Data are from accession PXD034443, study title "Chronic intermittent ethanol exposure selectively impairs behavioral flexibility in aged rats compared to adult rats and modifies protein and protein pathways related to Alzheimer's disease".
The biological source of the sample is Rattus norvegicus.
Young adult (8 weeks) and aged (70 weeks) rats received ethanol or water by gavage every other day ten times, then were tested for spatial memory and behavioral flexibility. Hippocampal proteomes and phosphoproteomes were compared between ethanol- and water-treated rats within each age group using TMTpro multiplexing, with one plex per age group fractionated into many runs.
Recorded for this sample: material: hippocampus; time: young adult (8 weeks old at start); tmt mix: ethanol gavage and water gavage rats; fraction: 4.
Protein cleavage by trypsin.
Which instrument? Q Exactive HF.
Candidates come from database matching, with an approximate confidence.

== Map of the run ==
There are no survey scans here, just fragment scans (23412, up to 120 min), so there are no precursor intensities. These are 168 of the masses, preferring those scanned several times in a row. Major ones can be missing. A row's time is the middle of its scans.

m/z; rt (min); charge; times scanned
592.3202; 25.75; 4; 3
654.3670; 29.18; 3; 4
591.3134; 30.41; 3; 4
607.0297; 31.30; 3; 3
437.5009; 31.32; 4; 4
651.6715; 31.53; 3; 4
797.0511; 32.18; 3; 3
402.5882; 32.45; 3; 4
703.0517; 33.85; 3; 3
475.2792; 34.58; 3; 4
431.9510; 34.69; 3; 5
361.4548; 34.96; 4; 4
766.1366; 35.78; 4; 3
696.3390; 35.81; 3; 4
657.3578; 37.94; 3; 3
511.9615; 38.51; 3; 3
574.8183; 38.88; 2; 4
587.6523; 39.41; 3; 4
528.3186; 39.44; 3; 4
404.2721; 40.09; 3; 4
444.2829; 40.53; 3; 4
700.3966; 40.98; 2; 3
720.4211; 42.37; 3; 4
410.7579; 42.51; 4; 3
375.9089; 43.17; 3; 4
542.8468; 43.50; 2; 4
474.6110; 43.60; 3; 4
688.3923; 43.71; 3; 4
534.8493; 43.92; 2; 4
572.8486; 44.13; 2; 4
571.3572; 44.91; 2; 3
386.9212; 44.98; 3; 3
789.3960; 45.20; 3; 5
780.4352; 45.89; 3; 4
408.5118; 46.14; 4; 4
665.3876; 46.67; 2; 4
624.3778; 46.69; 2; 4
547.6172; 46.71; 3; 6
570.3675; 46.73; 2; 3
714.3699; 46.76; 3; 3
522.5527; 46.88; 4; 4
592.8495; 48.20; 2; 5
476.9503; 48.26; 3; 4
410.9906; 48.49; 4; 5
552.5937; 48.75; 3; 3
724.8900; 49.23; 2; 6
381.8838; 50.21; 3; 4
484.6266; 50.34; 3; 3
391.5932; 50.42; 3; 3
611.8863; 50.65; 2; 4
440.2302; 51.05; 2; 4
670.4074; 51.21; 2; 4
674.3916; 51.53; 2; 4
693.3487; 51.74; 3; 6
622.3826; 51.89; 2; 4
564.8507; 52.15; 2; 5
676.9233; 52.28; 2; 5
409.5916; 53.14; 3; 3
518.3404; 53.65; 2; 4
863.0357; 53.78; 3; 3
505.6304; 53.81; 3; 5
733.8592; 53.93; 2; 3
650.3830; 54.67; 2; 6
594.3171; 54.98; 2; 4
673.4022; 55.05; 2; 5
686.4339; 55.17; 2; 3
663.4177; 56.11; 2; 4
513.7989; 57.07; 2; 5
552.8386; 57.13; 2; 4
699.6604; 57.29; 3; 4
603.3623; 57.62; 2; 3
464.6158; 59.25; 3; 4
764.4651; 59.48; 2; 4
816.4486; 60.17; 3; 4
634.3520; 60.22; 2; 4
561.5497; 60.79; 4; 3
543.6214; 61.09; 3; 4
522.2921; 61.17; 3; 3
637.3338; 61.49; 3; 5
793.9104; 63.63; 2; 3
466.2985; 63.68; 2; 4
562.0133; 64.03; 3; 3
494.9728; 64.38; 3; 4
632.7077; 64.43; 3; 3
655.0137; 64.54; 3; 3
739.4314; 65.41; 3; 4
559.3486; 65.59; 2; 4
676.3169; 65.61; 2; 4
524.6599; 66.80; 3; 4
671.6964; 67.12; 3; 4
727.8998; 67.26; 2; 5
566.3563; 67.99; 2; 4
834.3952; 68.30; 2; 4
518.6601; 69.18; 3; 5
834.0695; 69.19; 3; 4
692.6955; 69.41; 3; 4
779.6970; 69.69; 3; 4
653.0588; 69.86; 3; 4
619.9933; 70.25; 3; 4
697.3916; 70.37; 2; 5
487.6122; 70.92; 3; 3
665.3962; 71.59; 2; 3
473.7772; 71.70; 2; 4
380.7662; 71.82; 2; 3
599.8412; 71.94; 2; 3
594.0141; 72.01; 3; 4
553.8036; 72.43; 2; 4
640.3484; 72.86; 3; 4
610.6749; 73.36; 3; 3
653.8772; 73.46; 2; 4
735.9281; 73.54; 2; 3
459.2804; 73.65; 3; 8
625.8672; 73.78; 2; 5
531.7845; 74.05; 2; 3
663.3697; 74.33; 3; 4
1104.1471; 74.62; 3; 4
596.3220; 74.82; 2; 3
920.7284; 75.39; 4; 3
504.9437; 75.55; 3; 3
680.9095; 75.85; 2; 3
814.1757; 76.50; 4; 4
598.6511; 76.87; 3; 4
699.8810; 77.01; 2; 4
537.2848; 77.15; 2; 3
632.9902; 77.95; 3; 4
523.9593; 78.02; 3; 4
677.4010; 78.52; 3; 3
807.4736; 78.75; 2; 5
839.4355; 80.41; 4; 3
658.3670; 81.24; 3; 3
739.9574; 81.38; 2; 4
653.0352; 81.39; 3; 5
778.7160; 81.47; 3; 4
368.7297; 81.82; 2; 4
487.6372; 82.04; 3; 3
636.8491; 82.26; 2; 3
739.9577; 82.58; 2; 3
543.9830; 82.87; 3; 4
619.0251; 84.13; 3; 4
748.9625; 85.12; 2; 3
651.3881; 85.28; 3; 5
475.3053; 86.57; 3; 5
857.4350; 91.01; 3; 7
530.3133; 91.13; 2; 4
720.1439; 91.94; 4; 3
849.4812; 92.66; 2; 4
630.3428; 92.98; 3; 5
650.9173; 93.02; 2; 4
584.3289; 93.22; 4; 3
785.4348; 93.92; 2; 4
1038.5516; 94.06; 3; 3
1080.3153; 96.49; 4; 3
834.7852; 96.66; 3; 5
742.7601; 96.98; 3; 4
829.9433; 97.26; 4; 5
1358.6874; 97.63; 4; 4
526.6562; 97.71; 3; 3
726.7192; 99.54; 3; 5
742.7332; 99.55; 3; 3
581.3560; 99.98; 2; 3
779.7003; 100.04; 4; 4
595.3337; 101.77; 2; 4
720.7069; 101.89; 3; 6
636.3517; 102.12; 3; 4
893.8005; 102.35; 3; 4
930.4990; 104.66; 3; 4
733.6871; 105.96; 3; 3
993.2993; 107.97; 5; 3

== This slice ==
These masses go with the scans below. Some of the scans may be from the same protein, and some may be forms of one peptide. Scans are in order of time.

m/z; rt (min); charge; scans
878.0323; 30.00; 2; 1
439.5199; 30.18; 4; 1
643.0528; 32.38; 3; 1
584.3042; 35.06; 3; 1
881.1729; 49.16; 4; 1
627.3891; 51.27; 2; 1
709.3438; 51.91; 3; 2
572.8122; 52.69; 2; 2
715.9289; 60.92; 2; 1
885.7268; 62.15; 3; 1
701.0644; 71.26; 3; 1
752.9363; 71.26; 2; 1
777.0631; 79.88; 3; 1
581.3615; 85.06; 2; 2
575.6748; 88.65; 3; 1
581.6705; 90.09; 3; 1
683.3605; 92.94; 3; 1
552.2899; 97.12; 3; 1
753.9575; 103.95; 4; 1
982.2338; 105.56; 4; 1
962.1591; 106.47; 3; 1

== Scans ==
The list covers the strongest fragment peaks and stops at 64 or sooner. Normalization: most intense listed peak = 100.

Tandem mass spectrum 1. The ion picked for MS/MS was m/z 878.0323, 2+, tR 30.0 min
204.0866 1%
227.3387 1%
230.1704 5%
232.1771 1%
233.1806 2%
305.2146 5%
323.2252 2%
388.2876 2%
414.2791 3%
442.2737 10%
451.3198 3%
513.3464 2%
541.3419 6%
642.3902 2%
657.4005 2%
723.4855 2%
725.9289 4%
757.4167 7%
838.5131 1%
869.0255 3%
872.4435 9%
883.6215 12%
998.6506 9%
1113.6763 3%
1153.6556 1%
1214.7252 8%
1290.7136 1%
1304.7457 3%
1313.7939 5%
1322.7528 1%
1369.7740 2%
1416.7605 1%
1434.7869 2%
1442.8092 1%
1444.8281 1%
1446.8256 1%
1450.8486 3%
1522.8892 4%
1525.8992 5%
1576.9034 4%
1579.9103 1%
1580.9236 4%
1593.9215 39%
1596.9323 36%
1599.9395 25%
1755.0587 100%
First choice: [TMTpro]-HVTDDK[TMTpro]K[TMTpro]
Confidence: 0.99
Source protein: Adenylyl cyclase-associated protein 2 (Cap2, P52481)
Labelled peaks:
mz,ion
451.3198,y1
883.6215,y2
998.6506,y3
1113.6763,y4
1214.7252,y5
1313.7939,y6
657.4005,y6²⁺
442.2737,b1
541.3419,b2
642.3902,b3
757.4167,b4
872.4435,b5
1304.7457,b6
414.2791,a1
513.3464,a2
869.0255,p-H2O²⁺
1755.0587,p
305.2146,whole tag

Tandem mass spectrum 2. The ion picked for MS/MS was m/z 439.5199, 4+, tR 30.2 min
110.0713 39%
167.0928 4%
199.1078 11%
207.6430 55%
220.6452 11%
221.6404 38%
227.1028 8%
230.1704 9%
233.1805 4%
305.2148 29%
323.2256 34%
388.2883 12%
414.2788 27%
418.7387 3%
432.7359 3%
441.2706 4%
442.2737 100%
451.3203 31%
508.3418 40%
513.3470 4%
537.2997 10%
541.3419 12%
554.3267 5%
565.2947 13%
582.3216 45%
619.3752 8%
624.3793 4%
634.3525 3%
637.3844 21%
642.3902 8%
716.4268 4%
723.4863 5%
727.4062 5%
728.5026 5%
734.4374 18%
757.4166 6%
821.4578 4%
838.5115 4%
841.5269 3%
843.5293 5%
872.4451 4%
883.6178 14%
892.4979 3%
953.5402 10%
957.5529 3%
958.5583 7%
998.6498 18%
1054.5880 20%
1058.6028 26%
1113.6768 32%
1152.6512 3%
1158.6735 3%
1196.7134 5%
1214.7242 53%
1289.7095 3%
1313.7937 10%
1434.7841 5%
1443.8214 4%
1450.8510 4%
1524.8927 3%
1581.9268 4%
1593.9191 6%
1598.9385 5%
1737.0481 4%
The same neutral mass as scan 1, in a different charge state and at about the same time. Shared peaks include that scan's b4, b5, y1, y2, y3, y4, y5 and y6.
First choice: [TMTpro]-HVTDDK[TMTpro]K[TMTpro]
Confidence: 0.99
Source protein: Adenylyl cyclase-associated protein 2 (Cap2, P52481)
Labelled peaks:
mz,ion
451.3203,y1
883.6178,y2
998.6498,y3
1113.6768,y4
1214.7242,y5
1313.7937,y6
442.2737,b1
221.6404,b1²⁺
541.3419,b2
642.3902,b3
757.4166,b4
872.4451,b5
1196.7134,y5-H2O
624.3793,b3-H2O
414.2788,a1
513.3470,a2
110.0713,imm. H
305.2148,whole tag

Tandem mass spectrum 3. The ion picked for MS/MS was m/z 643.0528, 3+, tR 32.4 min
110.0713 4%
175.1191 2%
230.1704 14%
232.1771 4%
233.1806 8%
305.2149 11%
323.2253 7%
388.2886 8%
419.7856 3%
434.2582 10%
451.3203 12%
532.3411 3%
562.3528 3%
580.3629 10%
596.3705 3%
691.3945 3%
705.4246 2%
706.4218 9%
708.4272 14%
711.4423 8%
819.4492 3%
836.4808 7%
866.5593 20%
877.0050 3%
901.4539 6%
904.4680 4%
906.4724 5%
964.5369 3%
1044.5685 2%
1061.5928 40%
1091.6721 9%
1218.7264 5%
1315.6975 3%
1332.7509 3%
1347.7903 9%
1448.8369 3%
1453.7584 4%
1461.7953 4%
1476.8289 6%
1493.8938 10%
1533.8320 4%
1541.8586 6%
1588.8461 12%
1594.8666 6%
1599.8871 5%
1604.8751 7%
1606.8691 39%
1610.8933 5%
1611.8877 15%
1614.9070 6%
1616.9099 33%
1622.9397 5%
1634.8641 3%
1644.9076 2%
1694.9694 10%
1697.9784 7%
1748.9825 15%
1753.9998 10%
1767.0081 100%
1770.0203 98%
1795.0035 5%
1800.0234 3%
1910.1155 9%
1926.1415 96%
First choice: [TMTpro]-EK[TMTpro]PQQQEK[TMTpro]
Confidence: 0.99
Source protein: Neurofilament medium polypeptide (Nefm, P12839)
Labelled peaks:
mz,ion
451.3203,y1
580.3629,y2
708.4272,y3
836.4808,y4
964.5369,y5
1061.5928,y6
1493.8938,y7
434.2582,b1
866.5593,b2
1091.6721,b4
1347.7903,b6
1476.8289,b7
562.3528,y2-H2O
691.3945,y3-NH3
819.4492,y4-NH3
1044.5685,y6-NH3
1448.8369,a7
305.2149,whole tag

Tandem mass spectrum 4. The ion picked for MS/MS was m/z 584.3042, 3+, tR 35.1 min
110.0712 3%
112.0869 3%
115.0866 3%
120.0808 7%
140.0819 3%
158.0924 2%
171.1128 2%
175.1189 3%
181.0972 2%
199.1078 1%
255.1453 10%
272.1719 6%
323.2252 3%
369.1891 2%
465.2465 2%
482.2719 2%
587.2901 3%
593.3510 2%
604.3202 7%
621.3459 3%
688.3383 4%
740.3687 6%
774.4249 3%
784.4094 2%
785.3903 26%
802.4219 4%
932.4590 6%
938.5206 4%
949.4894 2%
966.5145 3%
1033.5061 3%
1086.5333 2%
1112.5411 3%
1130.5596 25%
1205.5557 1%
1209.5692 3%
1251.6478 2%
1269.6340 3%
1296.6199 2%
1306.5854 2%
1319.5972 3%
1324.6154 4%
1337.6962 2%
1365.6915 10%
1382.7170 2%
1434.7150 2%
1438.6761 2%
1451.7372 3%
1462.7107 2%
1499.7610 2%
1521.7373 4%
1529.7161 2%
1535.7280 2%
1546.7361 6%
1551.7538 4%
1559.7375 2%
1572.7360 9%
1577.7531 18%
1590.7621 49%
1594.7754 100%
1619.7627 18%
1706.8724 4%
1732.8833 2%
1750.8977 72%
First choice: [TMTpro]-C[Carbamidomethyl]RPTFPTSNNPR
Confidence: 0.99
Source protein: Roundabout homolog 1 (Robo1, O55005)
Labelled peaks:
mz,ion
175.1189,y1
272.1719,y2
587.2901,y5
688.3383,y6
785.3903,y7
932.4590,y8
1033.5061,y9
1130.5596,y10
465.2465,b1
621.3459,b2
966.5145,b5
1251.6478,b8
1365.6915,b9
740.3687,b10²⁺
158.0924,y1-NH3
255.1453,y2-NH3
369.1891,y3-NH3
1112.5411,y10-H2O
1269.6340,y11-NH3
604.3202,b2-NH3
802.4219,b4-NH3
949.4894,b5-NH3
1462.7107,b10-NH3
593.3510,a2
938.5206,a5
1337.6962,a9
1750.8977,p
112.0869,imm. R-NH3
120.0808,imm. F

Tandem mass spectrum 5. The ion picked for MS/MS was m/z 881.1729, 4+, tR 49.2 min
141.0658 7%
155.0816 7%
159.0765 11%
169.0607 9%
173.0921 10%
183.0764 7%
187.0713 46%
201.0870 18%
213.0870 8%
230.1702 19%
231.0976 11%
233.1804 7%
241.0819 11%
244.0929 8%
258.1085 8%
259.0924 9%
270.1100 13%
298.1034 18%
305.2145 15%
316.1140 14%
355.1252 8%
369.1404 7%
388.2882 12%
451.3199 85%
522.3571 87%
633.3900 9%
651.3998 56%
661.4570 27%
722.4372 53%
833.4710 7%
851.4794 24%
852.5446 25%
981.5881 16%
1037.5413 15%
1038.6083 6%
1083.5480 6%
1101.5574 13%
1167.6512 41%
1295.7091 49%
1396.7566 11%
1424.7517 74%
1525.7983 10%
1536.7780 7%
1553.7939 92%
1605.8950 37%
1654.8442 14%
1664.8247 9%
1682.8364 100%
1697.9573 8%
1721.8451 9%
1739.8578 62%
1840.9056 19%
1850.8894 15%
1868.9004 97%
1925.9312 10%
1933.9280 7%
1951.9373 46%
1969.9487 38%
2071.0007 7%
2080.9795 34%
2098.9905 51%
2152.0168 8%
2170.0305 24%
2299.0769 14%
First choice: [TMTpro]-K[TMTpro]DEGEQEEEGETEAEGEGEEAEAK[TMTpro]
Confidence: 0.99
Source protein: Neurofilament medium polypeptide (Nefm, P12839)
Labelled peaks:
mz,ion
451.3199,y1
522.3571,y2
651.3998,y3
722.4372,y4
851.4794,y5
1037.5413,y7
852.5446,b2
981.5881,b3
1038.6083,b4
1167.6512,b5
1295.7091,b6
1424.7517,b7
1553.7939,b8
1682.8364,b9
1739.8578,b10
1868.9004,b11
1969.9487,b12
2098.9905,b13
2170.0305,b14
2299.0769,b15
633.3900,y3-H2O
833.4710,y5-H2O
1536.7780,b8-NH3
1664.8247,b9-H2O
1721.8451,b10-H2O
1850.8894,b11-H2O
1951.9373,b12-H2O
2080.9795,b13-H2O
2152.0168,b14-H2O
1396.7566,a7
1525.7983,a8
1654.8442,a9
1840.9056,a11
2071.0007,a13
159.0765,EG-CO internal
169.0607,EG-H2O internal
173.0921,EA-CO internal
183.0764,EA-H2O internal
187.0713,EG internal
201.0870,EA internal
213.0870,ET-H2O internal
231.0976,ET internal
241.0819,EE-H2O internal
244.0929,GEG internal
258.1085,EQ internal
259.0924,EE internal
298.1034,EGE-H2O internal
316.1140,EGE internal
305.2145,whole tag

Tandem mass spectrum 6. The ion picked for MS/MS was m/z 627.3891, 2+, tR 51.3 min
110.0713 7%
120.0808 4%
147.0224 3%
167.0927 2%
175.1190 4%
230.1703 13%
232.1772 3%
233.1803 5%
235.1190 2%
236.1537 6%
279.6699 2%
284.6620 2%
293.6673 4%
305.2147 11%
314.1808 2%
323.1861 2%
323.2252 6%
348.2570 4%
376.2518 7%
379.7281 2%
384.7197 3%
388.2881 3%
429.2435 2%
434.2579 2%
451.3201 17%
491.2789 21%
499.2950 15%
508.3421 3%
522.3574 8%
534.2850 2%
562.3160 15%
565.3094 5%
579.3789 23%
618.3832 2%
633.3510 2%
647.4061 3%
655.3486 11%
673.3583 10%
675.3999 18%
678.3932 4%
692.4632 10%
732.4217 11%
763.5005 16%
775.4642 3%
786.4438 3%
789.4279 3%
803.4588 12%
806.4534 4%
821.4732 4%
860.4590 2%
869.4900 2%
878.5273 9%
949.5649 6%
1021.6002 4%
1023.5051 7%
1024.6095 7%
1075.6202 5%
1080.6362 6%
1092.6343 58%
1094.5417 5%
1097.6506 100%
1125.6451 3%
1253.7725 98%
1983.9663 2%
First choice: [TMTpro]-ADALGAK[TMTpro]
Confidence: 0.99
Source protein: Forkhead box protein G1 (Foxg1, Q00939)
Labelled peaks:
mz,ion
451.3201,y1
522.3574,y2
579.3789,y3
692.4632,y4
763.5005,y5
878.5273,y6
376.2518,b1
491.2789,b2
562.3160,b3
675.3999,b4
732.4217,b5
803.4588,b6
348.2570,a1
647.4061,a4
775.4642,a6
618.3832,p-H2O²⁺
1253.7725,p
305.2147,whole tag

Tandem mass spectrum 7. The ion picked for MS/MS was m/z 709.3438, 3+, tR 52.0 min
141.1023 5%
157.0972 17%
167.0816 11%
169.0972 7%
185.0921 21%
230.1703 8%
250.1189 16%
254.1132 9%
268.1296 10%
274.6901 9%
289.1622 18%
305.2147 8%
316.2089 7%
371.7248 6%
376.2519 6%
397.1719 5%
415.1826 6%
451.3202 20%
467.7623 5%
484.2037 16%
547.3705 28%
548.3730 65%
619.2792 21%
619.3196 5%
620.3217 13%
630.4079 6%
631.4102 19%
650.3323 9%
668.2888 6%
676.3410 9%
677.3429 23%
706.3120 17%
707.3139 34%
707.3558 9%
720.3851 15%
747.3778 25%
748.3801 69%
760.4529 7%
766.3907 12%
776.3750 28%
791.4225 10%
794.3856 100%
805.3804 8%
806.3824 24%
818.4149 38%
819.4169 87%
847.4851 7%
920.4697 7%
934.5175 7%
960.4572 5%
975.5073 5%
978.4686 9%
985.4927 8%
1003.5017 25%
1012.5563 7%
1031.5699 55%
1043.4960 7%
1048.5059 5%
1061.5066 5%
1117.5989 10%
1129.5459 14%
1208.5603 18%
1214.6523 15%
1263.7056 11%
First choice: [TMTpro]-TEDGSPSTELVSGASDNR
Confidence: 0.99
Source protein: Elongator complex protein 2 (Elp2, Q496Z0)
Labelled peaks:
mz,ion
289.1622,y2
619.2792,y6
706.3120,y7
805.3804,y8
650.3323,b3
707.3558,b4
794.3856,b5
978.4686,b7
1208.5603,b9
776.3750,b5-H2O
960.4572,b7-H2O
1061.5066,b8-H2O
766.3907,a5
415.1826,PSTE internal
305.2147,whole tag

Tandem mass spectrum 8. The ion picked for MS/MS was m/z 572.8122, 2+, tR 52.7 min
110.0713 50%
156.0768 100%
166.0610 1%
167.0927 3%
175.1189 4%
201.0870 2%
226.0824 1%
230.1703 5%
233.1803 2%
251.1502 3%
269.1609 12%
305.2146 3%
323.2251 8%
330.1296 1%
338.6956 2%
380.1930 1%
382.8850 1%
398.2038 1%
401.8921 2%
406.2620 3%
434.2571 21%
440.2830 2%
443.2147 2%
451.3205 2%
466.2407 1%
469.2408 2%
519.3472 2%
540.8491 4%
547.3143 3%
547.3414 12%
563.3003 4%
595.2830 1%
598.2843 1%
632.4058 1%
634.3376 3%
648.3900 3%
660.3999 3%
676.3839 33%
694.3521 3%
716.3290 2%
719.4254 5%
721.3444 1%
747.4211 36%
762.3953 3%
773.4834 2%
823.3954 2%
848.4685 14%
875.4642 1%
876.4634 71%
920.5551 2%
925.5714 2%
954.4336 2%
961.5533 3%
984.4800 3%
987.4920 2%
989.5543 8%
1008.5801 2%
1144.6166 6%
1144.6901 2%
First choice: [TMTpro]-EIEAEIH
Confidence: 0.99
Source protein: Neurofilament medium polypeptide (Nefm, P12839)
Labelled peaks:
mz,ion
156.0768,y1
269.1609,y2
398.2038,y3
469.2408,y4
598.2843,y5
434.2571,b1
547.3414,b2
676.3839,b3
747.4211,b4
876.4634,b5
989.5543,b6
251.1502,y2-H2O
380.1930,y3-H2O
406.2620,a1
519.3472,a2
648.3900,a3
719.4254,a4
848.4685,a5
961.5533,a6
1144.6166,p
201.0870,EA internal
330.1296,EAE internal
443.2147,IEAE internal
110.0713,imm. H
305.2146,whole tag

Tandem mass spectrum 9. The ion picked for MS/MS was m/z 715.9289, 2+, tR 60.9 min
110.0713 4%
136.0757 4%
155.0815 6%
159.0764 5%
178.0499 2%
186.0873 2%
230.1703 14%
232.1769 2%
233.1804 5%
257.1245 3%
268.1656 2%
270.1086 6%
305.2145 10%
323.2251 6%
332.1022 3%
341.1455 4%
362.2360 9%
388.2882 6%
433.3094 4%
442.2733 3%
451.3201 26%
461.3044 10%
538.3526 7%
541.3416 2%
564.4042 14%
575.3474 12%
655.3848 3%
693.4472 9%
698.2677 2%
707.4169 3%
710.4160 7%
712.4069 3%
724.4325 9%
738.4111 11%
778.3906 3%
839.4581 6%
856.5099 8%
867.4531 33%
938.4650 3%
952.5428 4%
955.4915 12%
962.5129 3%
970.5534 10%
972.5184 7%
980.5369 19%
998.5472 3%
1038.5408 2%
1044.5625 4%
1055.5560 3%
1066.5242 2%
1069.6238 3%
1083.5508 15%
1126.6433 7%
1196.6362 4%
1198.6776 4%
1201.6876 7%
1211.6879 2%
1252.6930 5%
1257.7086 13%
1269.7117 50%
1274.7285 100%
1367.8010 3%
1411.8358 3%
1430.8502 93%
First choice: [TMTpro]-GVNYEIK[TMTpro]
Confidence: 0.99
Source protein: Roundabout homolog 1 (Robo1, O55005)
Labelled peaks:
mz,ion
451.3201,y1
564.4042,y2
693.4472,y3
856.5099,y4
970.5534,y5
1069.6238,y6
362.2360,b1
461.3044,b2
575.3474,b3
738.4111,b4
867.4531,b5
980.5369,b6
952.5428,y5-H2O
433.3094,a2
710.4160,a4
839.4581,a5
707.4169,p-NH3²⁺
1430.8502,p
136.0757,imm. Y
305.2145,whole tag

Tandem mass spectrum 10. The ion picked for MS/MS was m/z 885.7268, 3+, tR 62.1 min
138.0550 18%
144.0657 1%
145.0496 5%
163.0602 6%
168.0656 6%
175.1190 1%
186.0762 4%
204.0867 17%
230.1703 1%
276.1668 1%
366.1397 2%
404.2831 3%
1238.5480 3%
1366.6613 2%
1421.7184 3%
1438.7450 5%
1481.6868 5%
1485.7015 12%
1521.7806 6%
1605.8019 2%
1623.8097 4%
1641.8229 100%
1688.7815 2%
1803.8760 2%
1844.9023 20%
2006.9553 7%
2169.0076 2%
First choice: [TMTpro]-VWC[Carbamidomethyl]LGN[Glycan:HexNAc2Hex5]ETR
Confidence: 0.90
Source protein: Roundabout homolog 1 (Robo1, O55005)
Labelled peaks:
mz,ion
175.1190,y1
276.1668,y2
404.2831,b1
138.0550,HexNAc fragment
144.0657,HexNAc fragment
168.0656,HexNAc-2H2O
186.0762,HexNAc-H2O
204.0867,HexNAc
366.1397,HexHexNAc
1438.7450,Y0
1641.8229,Y1
1844.9023,Y2
2006.9553,Y3
2169.0076,Y4

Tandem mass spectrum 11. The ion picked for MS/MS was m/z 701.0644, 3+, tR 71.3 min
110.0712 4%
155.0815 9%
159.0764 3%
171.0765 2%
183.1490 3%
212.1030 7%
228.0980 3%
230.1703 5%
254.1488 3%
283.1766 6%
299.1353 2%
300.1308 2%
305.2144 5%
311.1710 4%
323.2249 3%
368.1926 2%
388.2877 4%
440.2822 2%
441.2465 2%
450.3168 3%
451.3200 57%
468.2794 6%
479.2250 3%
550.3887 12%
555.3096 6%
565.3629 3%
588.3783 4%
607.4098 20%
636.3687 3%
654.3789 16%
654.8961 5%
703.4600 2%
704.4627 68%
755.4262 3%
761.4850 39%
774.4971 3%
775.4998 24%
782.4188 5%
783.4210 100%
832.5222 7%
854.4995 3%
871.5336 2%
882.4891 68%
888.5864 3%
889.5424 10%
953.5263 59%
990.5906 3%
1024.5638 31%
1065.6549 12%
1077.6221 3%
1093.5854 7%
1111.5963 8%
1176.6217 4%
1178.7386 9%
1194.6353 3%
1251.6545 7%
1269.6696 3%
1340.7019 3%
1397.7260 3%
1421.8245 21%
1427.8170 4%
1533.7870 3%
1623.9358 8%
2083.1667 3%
First choice: [TMTpro]-YSVEVAASTGAGPGVK[TMTpro]
Confidence: 0.99
Source protein: Roundabout homolog 1 (Robo1, O55005)
Labelled peaks:
mz,ion
451.3200,y1
550.3887,y2
607.4098,y3
704.4627,y4
761.4850,y5
832.5222,y6
889.5424,y7
990.5906,y8
1077.6221,y9
468.2794,b1
555.3096,b2
654.3789,b3
783.4210,b4
882.4891,b5
953.5263,b6
1024.5638,b7
1111.5963,b8
1269.6696,b10
1340.7019,b11
1397.7260,b12
636.3687,b3-H2O
1093.5854,b8-H2O
1194.6353,b9-H2O
1251.6545,b10-H2O
1533.7870,b14-H2O
440.2822,a1
755.4262,a4
854.4995,a5
155.0815,GP internal
159.0764,AS internal
212.1030,GPG internal
254.1488,PGV internal
311.1710,GPGV internal
305.2144,whole tag

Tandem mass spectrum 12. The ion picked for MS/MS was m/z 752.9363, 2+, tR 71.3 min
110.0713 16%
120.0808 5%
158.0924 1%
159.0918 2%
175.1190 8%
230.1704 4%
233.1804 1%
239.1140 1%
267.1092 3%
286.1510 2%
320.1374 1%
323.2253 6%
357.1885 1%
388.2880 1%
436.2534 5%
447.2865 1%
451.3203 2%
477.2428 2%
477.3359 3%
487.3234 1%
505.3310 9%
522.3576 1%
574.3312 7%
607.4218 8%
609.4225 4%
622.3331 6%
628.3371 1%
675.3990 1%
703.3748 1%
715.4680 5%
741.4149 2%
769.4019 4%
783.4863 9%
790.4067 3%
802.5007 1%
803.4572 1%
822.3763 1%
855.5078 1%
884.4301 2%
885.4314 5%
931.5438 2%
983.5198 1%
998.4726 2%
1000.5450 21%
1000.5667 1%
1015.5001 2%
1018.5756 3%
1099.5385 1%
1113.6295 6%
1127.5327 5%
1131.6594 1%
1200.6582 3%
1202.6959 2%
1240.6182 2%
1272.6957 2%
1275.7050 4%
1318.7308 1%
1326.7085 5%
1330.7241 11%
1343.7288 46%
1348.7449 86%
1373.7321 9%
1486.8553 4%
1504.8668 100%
First choice: [TMTpro]-SLPISESLAQR
Confidence: 0.99
Source protein: Small ribosomal subunit protein mS39 (Ptcd3, A0A8I6ANU2)
Labelled peaks:
mz,ion
175.1190,y1
574.3312,y5
703.3748,y6
790.4067,y7
1000.5450,y9
1113.6295,y10
505.3310,b2
715.4680,b4
802.5007,b5
931.5438,b6
1018.5756,b7
1131.6594,b8
1202.6959,b9
158.0924,y1-NH3
286.1510,y2-NH3
357.1885,y3-NH3
983.5198,y9-NH3
487.3234,b2-H2O
1000.5667,b7-H2O
477.3359,a2
1504.8668,p

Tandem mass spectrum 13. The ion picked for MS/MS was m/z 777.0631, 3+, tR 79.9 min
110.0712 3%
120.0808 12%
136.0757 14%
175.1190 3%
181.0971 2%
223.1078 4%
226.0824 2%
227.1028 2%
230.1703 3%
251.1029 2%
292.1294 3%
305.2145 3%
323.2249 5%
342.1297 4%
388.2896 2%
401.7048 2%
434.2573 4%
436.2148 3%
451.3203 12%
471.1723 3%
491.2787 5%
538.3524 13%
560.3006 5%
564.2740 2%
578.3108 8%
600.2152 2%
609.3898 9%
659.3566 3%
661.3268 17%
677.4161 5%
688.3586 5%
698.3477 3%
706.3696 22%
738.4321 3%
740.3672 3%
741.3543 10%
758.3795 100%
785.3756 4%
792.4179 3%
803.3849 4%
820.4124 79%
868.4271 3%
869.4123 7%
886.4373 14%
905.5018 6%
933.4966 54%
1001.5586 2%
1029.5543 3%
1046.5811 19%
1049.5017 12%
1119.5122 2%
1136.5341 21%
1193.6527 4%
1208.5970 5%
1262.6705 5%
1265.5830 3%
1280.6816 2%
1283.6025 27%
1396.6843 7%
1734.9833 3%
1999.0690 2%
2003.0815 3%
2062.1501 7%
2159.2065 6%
First choice: [TMTpro]-EGSQNLLFSYQPPQSSSR
Confidence: 0.99
Source protein: Roundabout homolog 1 (Robo1, O55005)
Labelled peaks:
mz,ion
175.1190,y1
436.2148,y4
564.2740,y5
661.3268,y6
758.3795,y7
886.4373,y8
1049.5017,y9
1136.5341,y10
1283.6025,y11
1396.6843,y12
434.2573,b1
491.2787,b2
578.3108,b3
706.3696,b4
820.4124,b5
933.4966,b6
1046.5811,b7
1193.6527,b8
1280.6816,b9
740.3672,y7-H2O
741.3543,y7-NH3
868.4271,y8-H2O
869.4123,y8-NH3
1119.5122,y10-NH3
1265.5830,y11-H2O
560.3006,b3-H2O
688.3586,b4-H2O
803.3849,b5-NH3
1029.5543,b7-NH3
1262.6705,b9-H2O
792.4179,a5
905.5018,a6
223.1078,SY-CO internal
251.1029,SY internal
292.1294,YQ internal
120.0808,imm. F
136.0757,imm. Y
305.2145,whole tag

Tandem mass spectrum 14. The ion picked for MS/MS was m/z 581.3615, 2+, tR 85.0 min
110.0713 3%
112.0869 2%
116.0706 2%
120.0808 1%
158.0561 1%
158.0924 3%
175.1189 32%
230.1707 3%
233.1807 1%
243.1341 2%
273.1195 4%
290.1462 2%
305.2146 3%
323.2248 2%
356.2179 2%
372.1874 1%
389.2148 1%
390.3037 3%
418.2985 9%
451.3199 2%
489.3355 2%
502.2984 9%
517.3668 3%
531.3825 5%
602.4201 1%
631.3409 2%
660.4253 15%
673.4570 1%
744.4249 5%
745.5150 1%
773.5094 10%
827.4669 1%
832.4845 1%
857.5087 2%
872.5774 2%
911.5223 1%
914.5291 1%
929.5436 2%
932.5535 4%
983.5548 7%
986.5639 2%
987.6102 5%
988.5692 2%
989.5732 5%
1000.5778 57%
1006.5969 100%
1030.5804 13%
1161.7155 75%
First choice: [TMTpro]-LIELVDR
Confidence: 0.99
Source protein: Acyl-coenzyme A thioesterase MBLAC2 (Mblac2, D4A249)
Labelled peaks:
mz,ion
175.1189,y1
290.1462,y2
389.2148,y3
502.2984,y4
631.3409,y5
744.4249,y6
418.2985,b1
531.3825,b2
660.4253,b3
773.5094,b4
872.5774,b5
987.6102,b6
158.0924,y1-NH3
273.1195,y2-NH3
372.1874,y3-NH3
390.3037,a1
745.5150,a4
1161.7155,p
356.2179,IEL internal
112.0869,imm. R-NH3
305.2146,whole tag

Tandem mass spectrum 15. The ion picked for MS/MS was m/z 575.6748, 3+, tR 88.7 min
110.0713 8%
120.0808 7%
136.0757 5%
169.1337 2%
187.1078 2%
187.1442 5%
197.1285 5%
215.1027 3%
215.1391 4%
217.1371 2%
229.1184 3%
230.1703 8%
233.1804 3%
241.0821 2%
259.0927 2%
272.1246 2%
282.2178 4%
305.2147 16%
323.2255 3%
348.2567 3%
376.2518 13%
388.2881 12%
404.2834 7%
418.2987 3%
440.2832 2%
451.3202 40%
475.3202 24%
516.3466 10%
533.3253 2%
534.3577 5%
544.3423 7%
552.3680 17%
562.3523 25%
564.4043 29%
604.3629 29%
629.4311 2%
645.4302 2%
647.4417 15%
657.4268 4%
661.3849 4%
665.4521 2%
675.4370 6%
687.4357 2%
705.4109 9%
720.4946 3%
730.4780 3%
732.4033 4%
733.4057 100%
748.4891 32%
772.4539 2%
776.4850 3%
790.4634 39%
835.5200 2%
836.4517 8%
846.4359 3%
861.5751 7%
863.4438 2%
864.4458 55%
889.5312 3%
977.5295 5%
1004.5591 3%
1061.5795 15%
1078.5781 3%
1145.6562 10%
First choice: [TMTpro]-AVEEMITIT[Dehydrated]K[TMTpro]
Confidence: 0.80
Source protein: Neurofilament medium polypeptide (Nefm, P12839), if the peptide is right
Labelled peaks:
mz,ion
451.3202,y1
534.3577,y2
647.4417,y3
748.4891,y4
861.5751,y5
376.2518,b1
475.3202,b2
604.3629,b3
733.4057,b4
864.4458,b5
977.5295,b6
1078.5781,b7
516.3466,y2-H2O
629.4311,y3-H2O
730.4780,y4-H2O
846.4359,b5-H2O
348.2567,a1
705.4109,a4
836.4517,a5
169.1337,IT[Dehydrated]-CO internal
187.1442,IT-CO internal
197.1285,IT[Dehydrated] internal
215.1391,IT internal
229.1184,VE internal
241.0821,EE-H2O internal
259.0927,EE internal
305.2147,whole tag

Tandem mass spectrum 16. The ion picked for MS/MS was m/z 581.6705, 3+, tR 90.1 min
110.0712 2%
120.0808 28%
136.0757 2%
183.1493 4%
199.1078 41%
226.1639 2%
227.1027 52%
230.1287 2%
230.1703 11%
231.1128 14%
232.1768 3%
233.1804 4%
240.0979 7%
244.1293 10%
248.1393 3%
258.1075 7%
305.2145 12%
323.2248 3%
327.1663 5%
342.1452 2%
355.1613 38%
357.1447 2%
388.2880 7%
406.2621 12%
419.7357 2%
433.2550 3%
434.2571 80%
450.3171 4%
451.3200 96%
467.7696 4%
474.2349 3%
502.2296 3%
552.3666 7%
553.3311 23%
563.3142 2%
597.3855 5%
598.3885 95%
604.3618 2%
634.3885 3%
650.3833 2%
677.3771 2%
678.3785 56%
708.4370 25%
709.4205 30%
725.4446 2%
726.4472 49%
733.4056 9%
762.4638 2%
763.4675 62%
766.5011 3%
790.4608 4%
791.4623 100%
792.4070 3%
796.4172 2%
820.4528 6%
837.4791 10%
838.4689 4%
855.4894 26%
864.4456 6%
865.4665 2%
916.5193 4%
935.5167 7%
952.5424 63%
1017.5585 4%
First choice: [TMTpro]-EFPIPEQFK[TMTpro]
Confidence: 0.99
Source protein: Adenylyl cyclase-associated protein 2 (Cap2, P52481)
Labelled peaks:
mz,ion
451.3200,y1
226.1639,y1²⁺
598.3885,y2
726.4472,y3
855.4894,y4
952.5424,y5
434.2571,b1
678.3785,b3
791.4623,b4
1017.5585,b6
708.4370,y3-H2O
709.4205,y3-NH3
837.4791,y4-H2O
838.4689,y4-NH3
419.7357,y4-NH3²⁺
935.5167,y5-NH3
467.7696,y5-H2O²⁺
563.3142,b2-H2O
406.2621,a1
553.3311,a2
650.3833,a3
763.4675,a4
199.1078,PE-CO internal
227.1027,PE internal
240.0979,EQ-H2O internal
258.1075,EQ internal
355.1613,PEQ internal
502.2296,PEQF internal
120.0808,imm. F
305.2145,whole tag

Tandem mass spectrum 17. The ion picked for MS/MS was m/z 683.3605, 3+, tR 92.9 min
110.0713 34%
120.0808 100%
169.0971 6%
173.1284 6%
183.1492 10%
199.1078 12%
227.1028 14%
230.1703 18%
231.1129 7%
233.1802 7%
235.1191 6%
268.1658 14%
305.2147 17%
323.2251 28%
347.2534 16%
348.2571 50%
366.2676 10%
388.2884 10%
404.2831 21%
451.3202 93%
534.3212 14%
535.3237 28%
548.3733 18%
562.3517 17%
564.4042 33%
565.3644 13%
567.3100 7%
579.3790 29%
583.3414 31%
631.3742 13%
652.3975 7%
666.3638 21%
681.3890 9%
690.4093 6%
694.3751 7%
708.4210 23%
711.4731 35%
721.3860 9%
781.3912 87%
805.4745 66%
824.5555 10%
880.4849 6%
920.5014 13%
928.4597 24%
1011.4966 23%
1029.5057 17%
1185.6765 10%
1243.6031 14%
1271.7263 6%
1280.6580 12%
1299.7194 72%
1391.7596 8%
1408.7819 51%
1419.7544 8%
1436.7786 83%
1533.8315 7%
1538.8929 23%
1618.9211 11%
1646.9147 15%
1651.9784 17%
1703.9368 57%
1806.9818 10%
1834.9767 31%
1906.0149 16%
First choice: [TMTpro]-VMMDFTVDPEQK[TMTpro]
Confidence: 0.99
Source protein: Small ribosomal subunit protein mS39 (Ptcd3, A0A8I6ANU2)
Labelled peaks:
mz,ion
451.3202,y1
579.3790,y2
708.4210,y3
805.4745,y4
920.5014,y5
404.2831,b1
535.3237,b2
666.3638,b3
781.3912,b4
928.4597,b5
1029.5057,b6
1243.6031,b8
562.3517,y2-NH3
690.4093,y3-H2O
1011.4966,b6-H2O
120.0808,imm. F
305.2147,whole tag

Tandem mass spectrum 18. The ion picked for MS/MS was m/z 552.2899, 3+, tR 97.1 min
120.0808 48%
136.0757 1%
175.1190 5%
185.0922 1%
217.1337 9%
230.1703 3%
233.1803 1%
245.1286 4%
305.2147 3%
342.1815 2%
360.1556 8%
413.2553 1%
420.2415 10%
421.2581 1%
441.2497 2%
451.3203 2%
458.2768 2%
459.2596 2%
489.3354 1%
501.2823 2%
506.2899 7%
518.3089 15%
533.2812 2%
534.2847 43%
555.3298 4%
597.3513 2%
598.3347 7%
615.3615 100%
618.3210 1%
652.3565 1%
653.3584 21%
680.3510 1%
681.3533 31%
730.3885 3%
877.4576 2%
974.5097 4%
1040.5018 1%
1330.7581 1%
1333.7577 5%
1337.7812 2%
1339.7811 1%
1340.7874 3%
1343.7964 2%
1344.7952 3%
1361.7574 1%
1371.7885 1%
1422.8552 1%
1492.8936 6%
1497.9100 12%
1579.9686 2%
First choice: [TMTpro]-DNFPFDPPFVR
Confidence: 0.99
Source protein: Ubiquitin-conjugating enzyme E2 Q2 (Ube2q2l, A6JZZ5)
Labelled peaks:
mz,ion
175.1190,y1
421.2581,y3
518.3089,y4
615.3615,y5
730.3885,y6
877.4576,y7
974.5097,y8
420.2415,b1
534.2847,b2
681.3533,b3
1040.5018,b6
501.2823,y4-NH3
598.3347,y5-NH3
506.2899,a2
653.3584,a3
217.1337,FP-CO internal
245.1286,FP internal
342.1815,PPF internal
360.1556,PFD internal
441.2497,PPFV internal
120.0808,imm. F
305.2147,whole tag

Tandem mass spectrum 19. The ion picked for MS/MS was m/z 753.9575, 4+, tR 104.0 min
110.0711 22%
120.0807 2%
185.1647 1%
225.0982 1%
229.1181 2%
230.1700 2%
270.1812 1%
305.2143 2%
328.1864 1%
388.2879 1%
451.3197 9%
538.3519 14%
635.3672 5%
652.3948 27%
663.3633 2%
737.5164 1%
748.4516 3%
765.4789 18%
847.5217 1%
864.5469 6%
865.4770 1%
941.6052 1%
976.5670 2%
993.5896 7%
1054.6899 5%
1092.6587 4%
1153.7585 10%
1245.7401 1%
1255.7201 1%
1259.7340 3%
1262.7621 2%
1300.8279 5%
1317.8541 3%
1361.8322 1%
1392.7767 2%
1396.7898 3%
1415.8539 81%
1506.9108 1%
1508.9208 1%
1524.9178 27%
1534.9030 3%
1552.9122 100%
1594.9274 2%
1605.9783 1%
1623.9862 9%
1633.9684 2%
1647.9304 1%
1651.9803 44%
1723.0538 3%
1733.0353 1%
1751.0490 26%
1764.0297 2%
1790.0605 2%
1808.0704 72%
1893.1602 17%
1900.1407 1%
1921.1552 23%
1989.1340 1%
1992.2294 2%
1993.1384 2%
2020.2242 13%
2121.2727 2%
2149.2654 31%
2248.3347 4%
First choice: [TMTpro]-K[TMTpro]FGLVFDHVVGIVEVINSK[TMTpro]
Confidence: 0.99
Source protein: Adenylyl cyclase-associated protein 2 (Cap2, P52481)
Labelled peaks:
mz,ion
451.3197,y1
538.3519,y2
652.3948,y3
765.4789,y4
864.5469,y5
993.5896,y6
1092.6587,y7
1262.7621,y9
1361.8322,y10
737.5164,b1
941.6052,b3
1054.6899,b4
1153.7585,b5
1300.8279,b6
1415.8539,b7
1552.9122,b8
1651.9803,b9
1751.0490,b10
1808.0704,b11
1921.1552,b12
2020.2242,b13
2149.2654,b14
2248.3347,b15
635.3672,y3-NH3
748.4516,y4-NH3
847.5217,y5-NH3
976.5670,y6-NH3
1245.7401,y9-NH3
1534.9030,b8-H2O
1633.9684,b9-H2O
1733.0353,b10-H2O
1790.0605,b11-H2O
1524.9178,a8
1623.9862,a9
1723.0538,a10
1893.1602,a12
1992.2294,a13
2121.2727,a14
1506.9108,p²⁺
229.1181,VE internal
270.1812,GLV internal
328.1864,VEV internal
110.0711,imm. H
120.0807,imm. F
305.2143,whole tag

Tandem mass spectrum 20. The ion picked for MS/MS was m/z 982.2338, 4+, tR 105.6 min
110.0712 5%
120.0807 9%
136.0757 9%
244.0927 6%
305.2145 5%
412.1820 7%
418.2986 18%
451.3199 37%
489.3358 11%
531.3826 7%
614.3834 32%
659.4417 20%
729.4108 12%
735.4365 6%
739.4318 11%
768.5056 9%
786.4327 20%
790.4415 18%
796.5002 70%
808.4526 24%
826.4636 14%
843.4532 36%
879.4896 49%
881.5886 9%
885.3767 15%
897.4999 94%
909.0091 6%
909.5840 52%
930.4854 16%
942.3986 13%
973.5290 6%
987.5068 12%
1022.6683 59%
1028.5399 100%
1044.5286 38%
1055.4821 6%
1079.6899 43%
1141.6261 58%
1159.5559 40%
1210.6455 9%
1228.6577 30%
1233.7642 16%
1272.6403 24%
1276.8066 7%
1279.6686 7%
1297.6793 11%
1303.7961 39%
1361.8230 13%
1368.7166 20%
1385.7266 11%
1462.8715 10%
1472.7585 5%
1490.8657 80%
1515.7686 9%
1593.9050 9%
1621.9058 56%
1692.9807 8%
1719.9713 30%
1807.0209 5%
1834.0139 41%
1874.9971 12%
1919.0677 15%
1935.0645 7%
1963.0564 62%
First choice: [TMTpro]-LAYSSAMLSSAESSLDFSQSSSLLN[Deamidated]GGSGGDYK[TMTpro]
Confidence: 0.99
Source protein: Neurofilament medium polypeptide (Nefm, P12839)
Labelled peaks:
mz,ion
451.3199,y1
614.3834,y2
729.4108,y3
786.4327,y4
843.4532,y5
930.4854,y6
987.5068,y7
1044.5286,y8
1159.5559,y9
1272.6403,y10
1385.7266,y11
1472.7585,y12
418.2986,b1
489.3358,b2
739.4318,b4
826.4636,b5
897.4999,b6
1028.5399,b7
1141.6261,b8
1228.6577,b9
1515.7686,b12
808.4526,b5-H2O
879.4896,b6-H2O
1210.6455,b9-H2O
1297.6793,b10-H2O
1368.7166,b11-H2O
120.0807,imm. F
136.0757,imm. Y
305.2145,whole tag

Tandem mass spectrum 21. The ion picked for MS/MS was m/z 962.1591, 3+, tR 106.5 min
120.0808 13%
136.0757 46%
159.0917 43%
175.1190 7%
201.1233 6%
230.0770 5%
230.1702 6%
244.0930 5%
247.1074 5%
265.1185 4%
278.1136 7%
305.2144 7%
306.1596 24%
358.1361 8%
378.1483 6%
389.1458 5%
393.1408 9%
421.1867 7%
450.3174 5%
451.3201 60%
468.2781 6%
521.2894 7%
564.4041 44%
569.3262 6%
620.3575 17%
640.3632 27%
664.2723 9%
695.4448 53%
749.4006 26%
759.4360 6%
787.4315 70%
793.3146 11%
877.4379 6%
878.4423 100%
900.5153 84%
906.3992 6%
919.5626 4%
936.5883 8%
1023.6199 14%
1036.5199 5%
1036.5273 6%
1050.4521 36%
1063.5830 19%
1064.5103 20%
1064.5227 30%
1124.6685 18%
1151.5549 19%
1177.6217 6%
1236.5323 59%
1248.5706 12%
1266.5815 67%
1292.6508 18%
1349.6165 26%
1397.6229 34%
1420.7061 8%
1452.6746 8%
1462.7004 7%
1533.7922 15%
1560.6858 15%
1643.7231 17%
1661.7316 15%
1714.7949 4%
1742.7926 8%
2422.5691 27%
First choice: [TMTpro]-SEVEEWSDMYTVTSQLMLK[TMTpro]
Confidence: 0.99
Source protein: Cell adhesion molecule 1 (Cadm1, Q6AYP5)
Labelled peaks:
mz,ion
451.3201,y1
564.4041,y2
695.4448,y3
936.5883,y5
1023.6199,y6
1124.6685,y7
521.2894,b2
620.3575,b3
749.4006,b4
878.4423,b5
1064.5227,b6
1151.5549,b7
1266.5815,b8
1397.6229,b9
1560.6858,b10
1661.7316,b11
919.5626,y5-NH3
1248.5706,b8-H2O
1643.7231,b11-H2O
1742.7926,b12-H2O
1036.5273,a6
201.1233,TV internal
247.1074,YT-H2O internal
265.1185,YT internal
389.1458,WSD internal
136.0757,imm. Y
159.0917,imm. W
305.2144,whole tag

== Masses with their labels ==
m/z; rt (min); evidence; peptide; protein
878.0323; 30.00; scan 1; [TMTpro]-HVTDDK[TMTpro]K[TMTpro]; Cap2
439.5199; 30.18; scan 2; [TMTpro]-HVTDDK[TMTpro]K[TMTpro]; Cap2
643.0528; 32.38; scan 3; [TMTpro]-EK[TMTpro]PQQQEK[TMTpro]; Nefm
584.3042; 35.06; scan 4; [TMTpro]-C[Carbamidomethyl]RPTFPTSNNPR; Robo1
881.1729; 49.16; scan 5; [TMTpro]-K[TMTpro]DEGEQEEEGETEAEGEGEEAEAK[TMTpro]; Nefm
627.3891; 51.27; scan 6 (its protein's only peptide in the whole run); [TMTpro]-ADALGAK[TMTpro]; Foxg1 (rests on one peptide)
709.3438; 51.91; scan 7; [TMTpro]-TEDGSPSTELVSGASDNR; Elp2
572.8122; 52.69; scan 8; [TMTpro]-EIEAEIH; Nefm
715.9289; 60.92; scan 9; [TMTpro]-GVNYEIK[TMTpro]; Robo1
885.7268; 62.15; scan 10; [TMTpro]-VWC[Carbamidomethyl]LGN[Glycan:HexNAc2Hex5]ETR; Robo1
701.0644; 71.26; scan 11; [TMTpro]-YSVEVAASTGAGPGVK[TMTpro]; Robo1
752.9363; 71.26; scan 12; [TMTpro]-SLPISESLAQR; Ptcd3
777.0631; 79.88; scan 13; [TMTpro]-EGSQNLLFSYQPPQSSSR; Robo1
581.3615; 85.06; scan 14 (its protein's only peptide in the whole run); [TMTpro]-LIELVDR; Mblac2 (rests on one peptide)
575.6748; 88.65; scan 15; [TMTpro]-AVEEMITIT[Dehydrated]K[TMTpro] (uncertain); Nefm, if the peptide is right
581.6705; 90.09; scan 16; [TMTpro]-EFPIPEQFK[TMTpro]; Cap2
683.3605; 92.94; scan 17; [TMTpro]-VMMDFTVDPEQK[TMTpro]; Ptcd3
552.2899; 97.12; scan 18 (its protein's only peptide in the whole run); [TMTpro]-DNFPFDPPFVR; Ube2q2l (rests on one peptide)
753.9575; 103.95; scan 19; [TMTpro]-K[TMTpro]FGLVFDHVVGIVEVINSK[TMTpro]; Cap2
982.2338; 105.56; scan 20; [TMTpro]-LAYSSAMLSSAESSLDFSQSSSLLN[Deamidated]GGSGGDYK[TMTpro]; Nefm
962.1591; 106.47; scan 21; [TMTpro]-SEVEEWSDMYTVTSQLMLK[TMTpro]; Cadm1

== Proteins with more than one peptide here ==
- Scans 1, 2, 16 and 19: 3 peptides of Adenylyl cyclase-associated protein 2 (Cap2, P52481). These scans cover residues 280-286, 380-398 and 452-460 of its 477 residues.
- Scans 3, 5, 8 and 20: 4 peptides of Neurofilament medium polypeptide (Nefm, P12839). These scans cover residues 62-94, 127-133, 553-576 and 695-702 of its 846 residues. Scan 15 may belong here too.
- Scans 4, 9, 10, 11 and 13: 5 peptides of Roundabout homolog 1 (Robo1, O55005). These scans cover residues 387-404, 744-750, 815-823, 848-863 and 1588-1599 of its 1651 residues.
- Scans 12 and 17: 2 peptides of Small ribosomal subunit protein mS39 (Ptcd3, A0A8I6ANU2). These scans cover residues 697-719 of its 747 residues.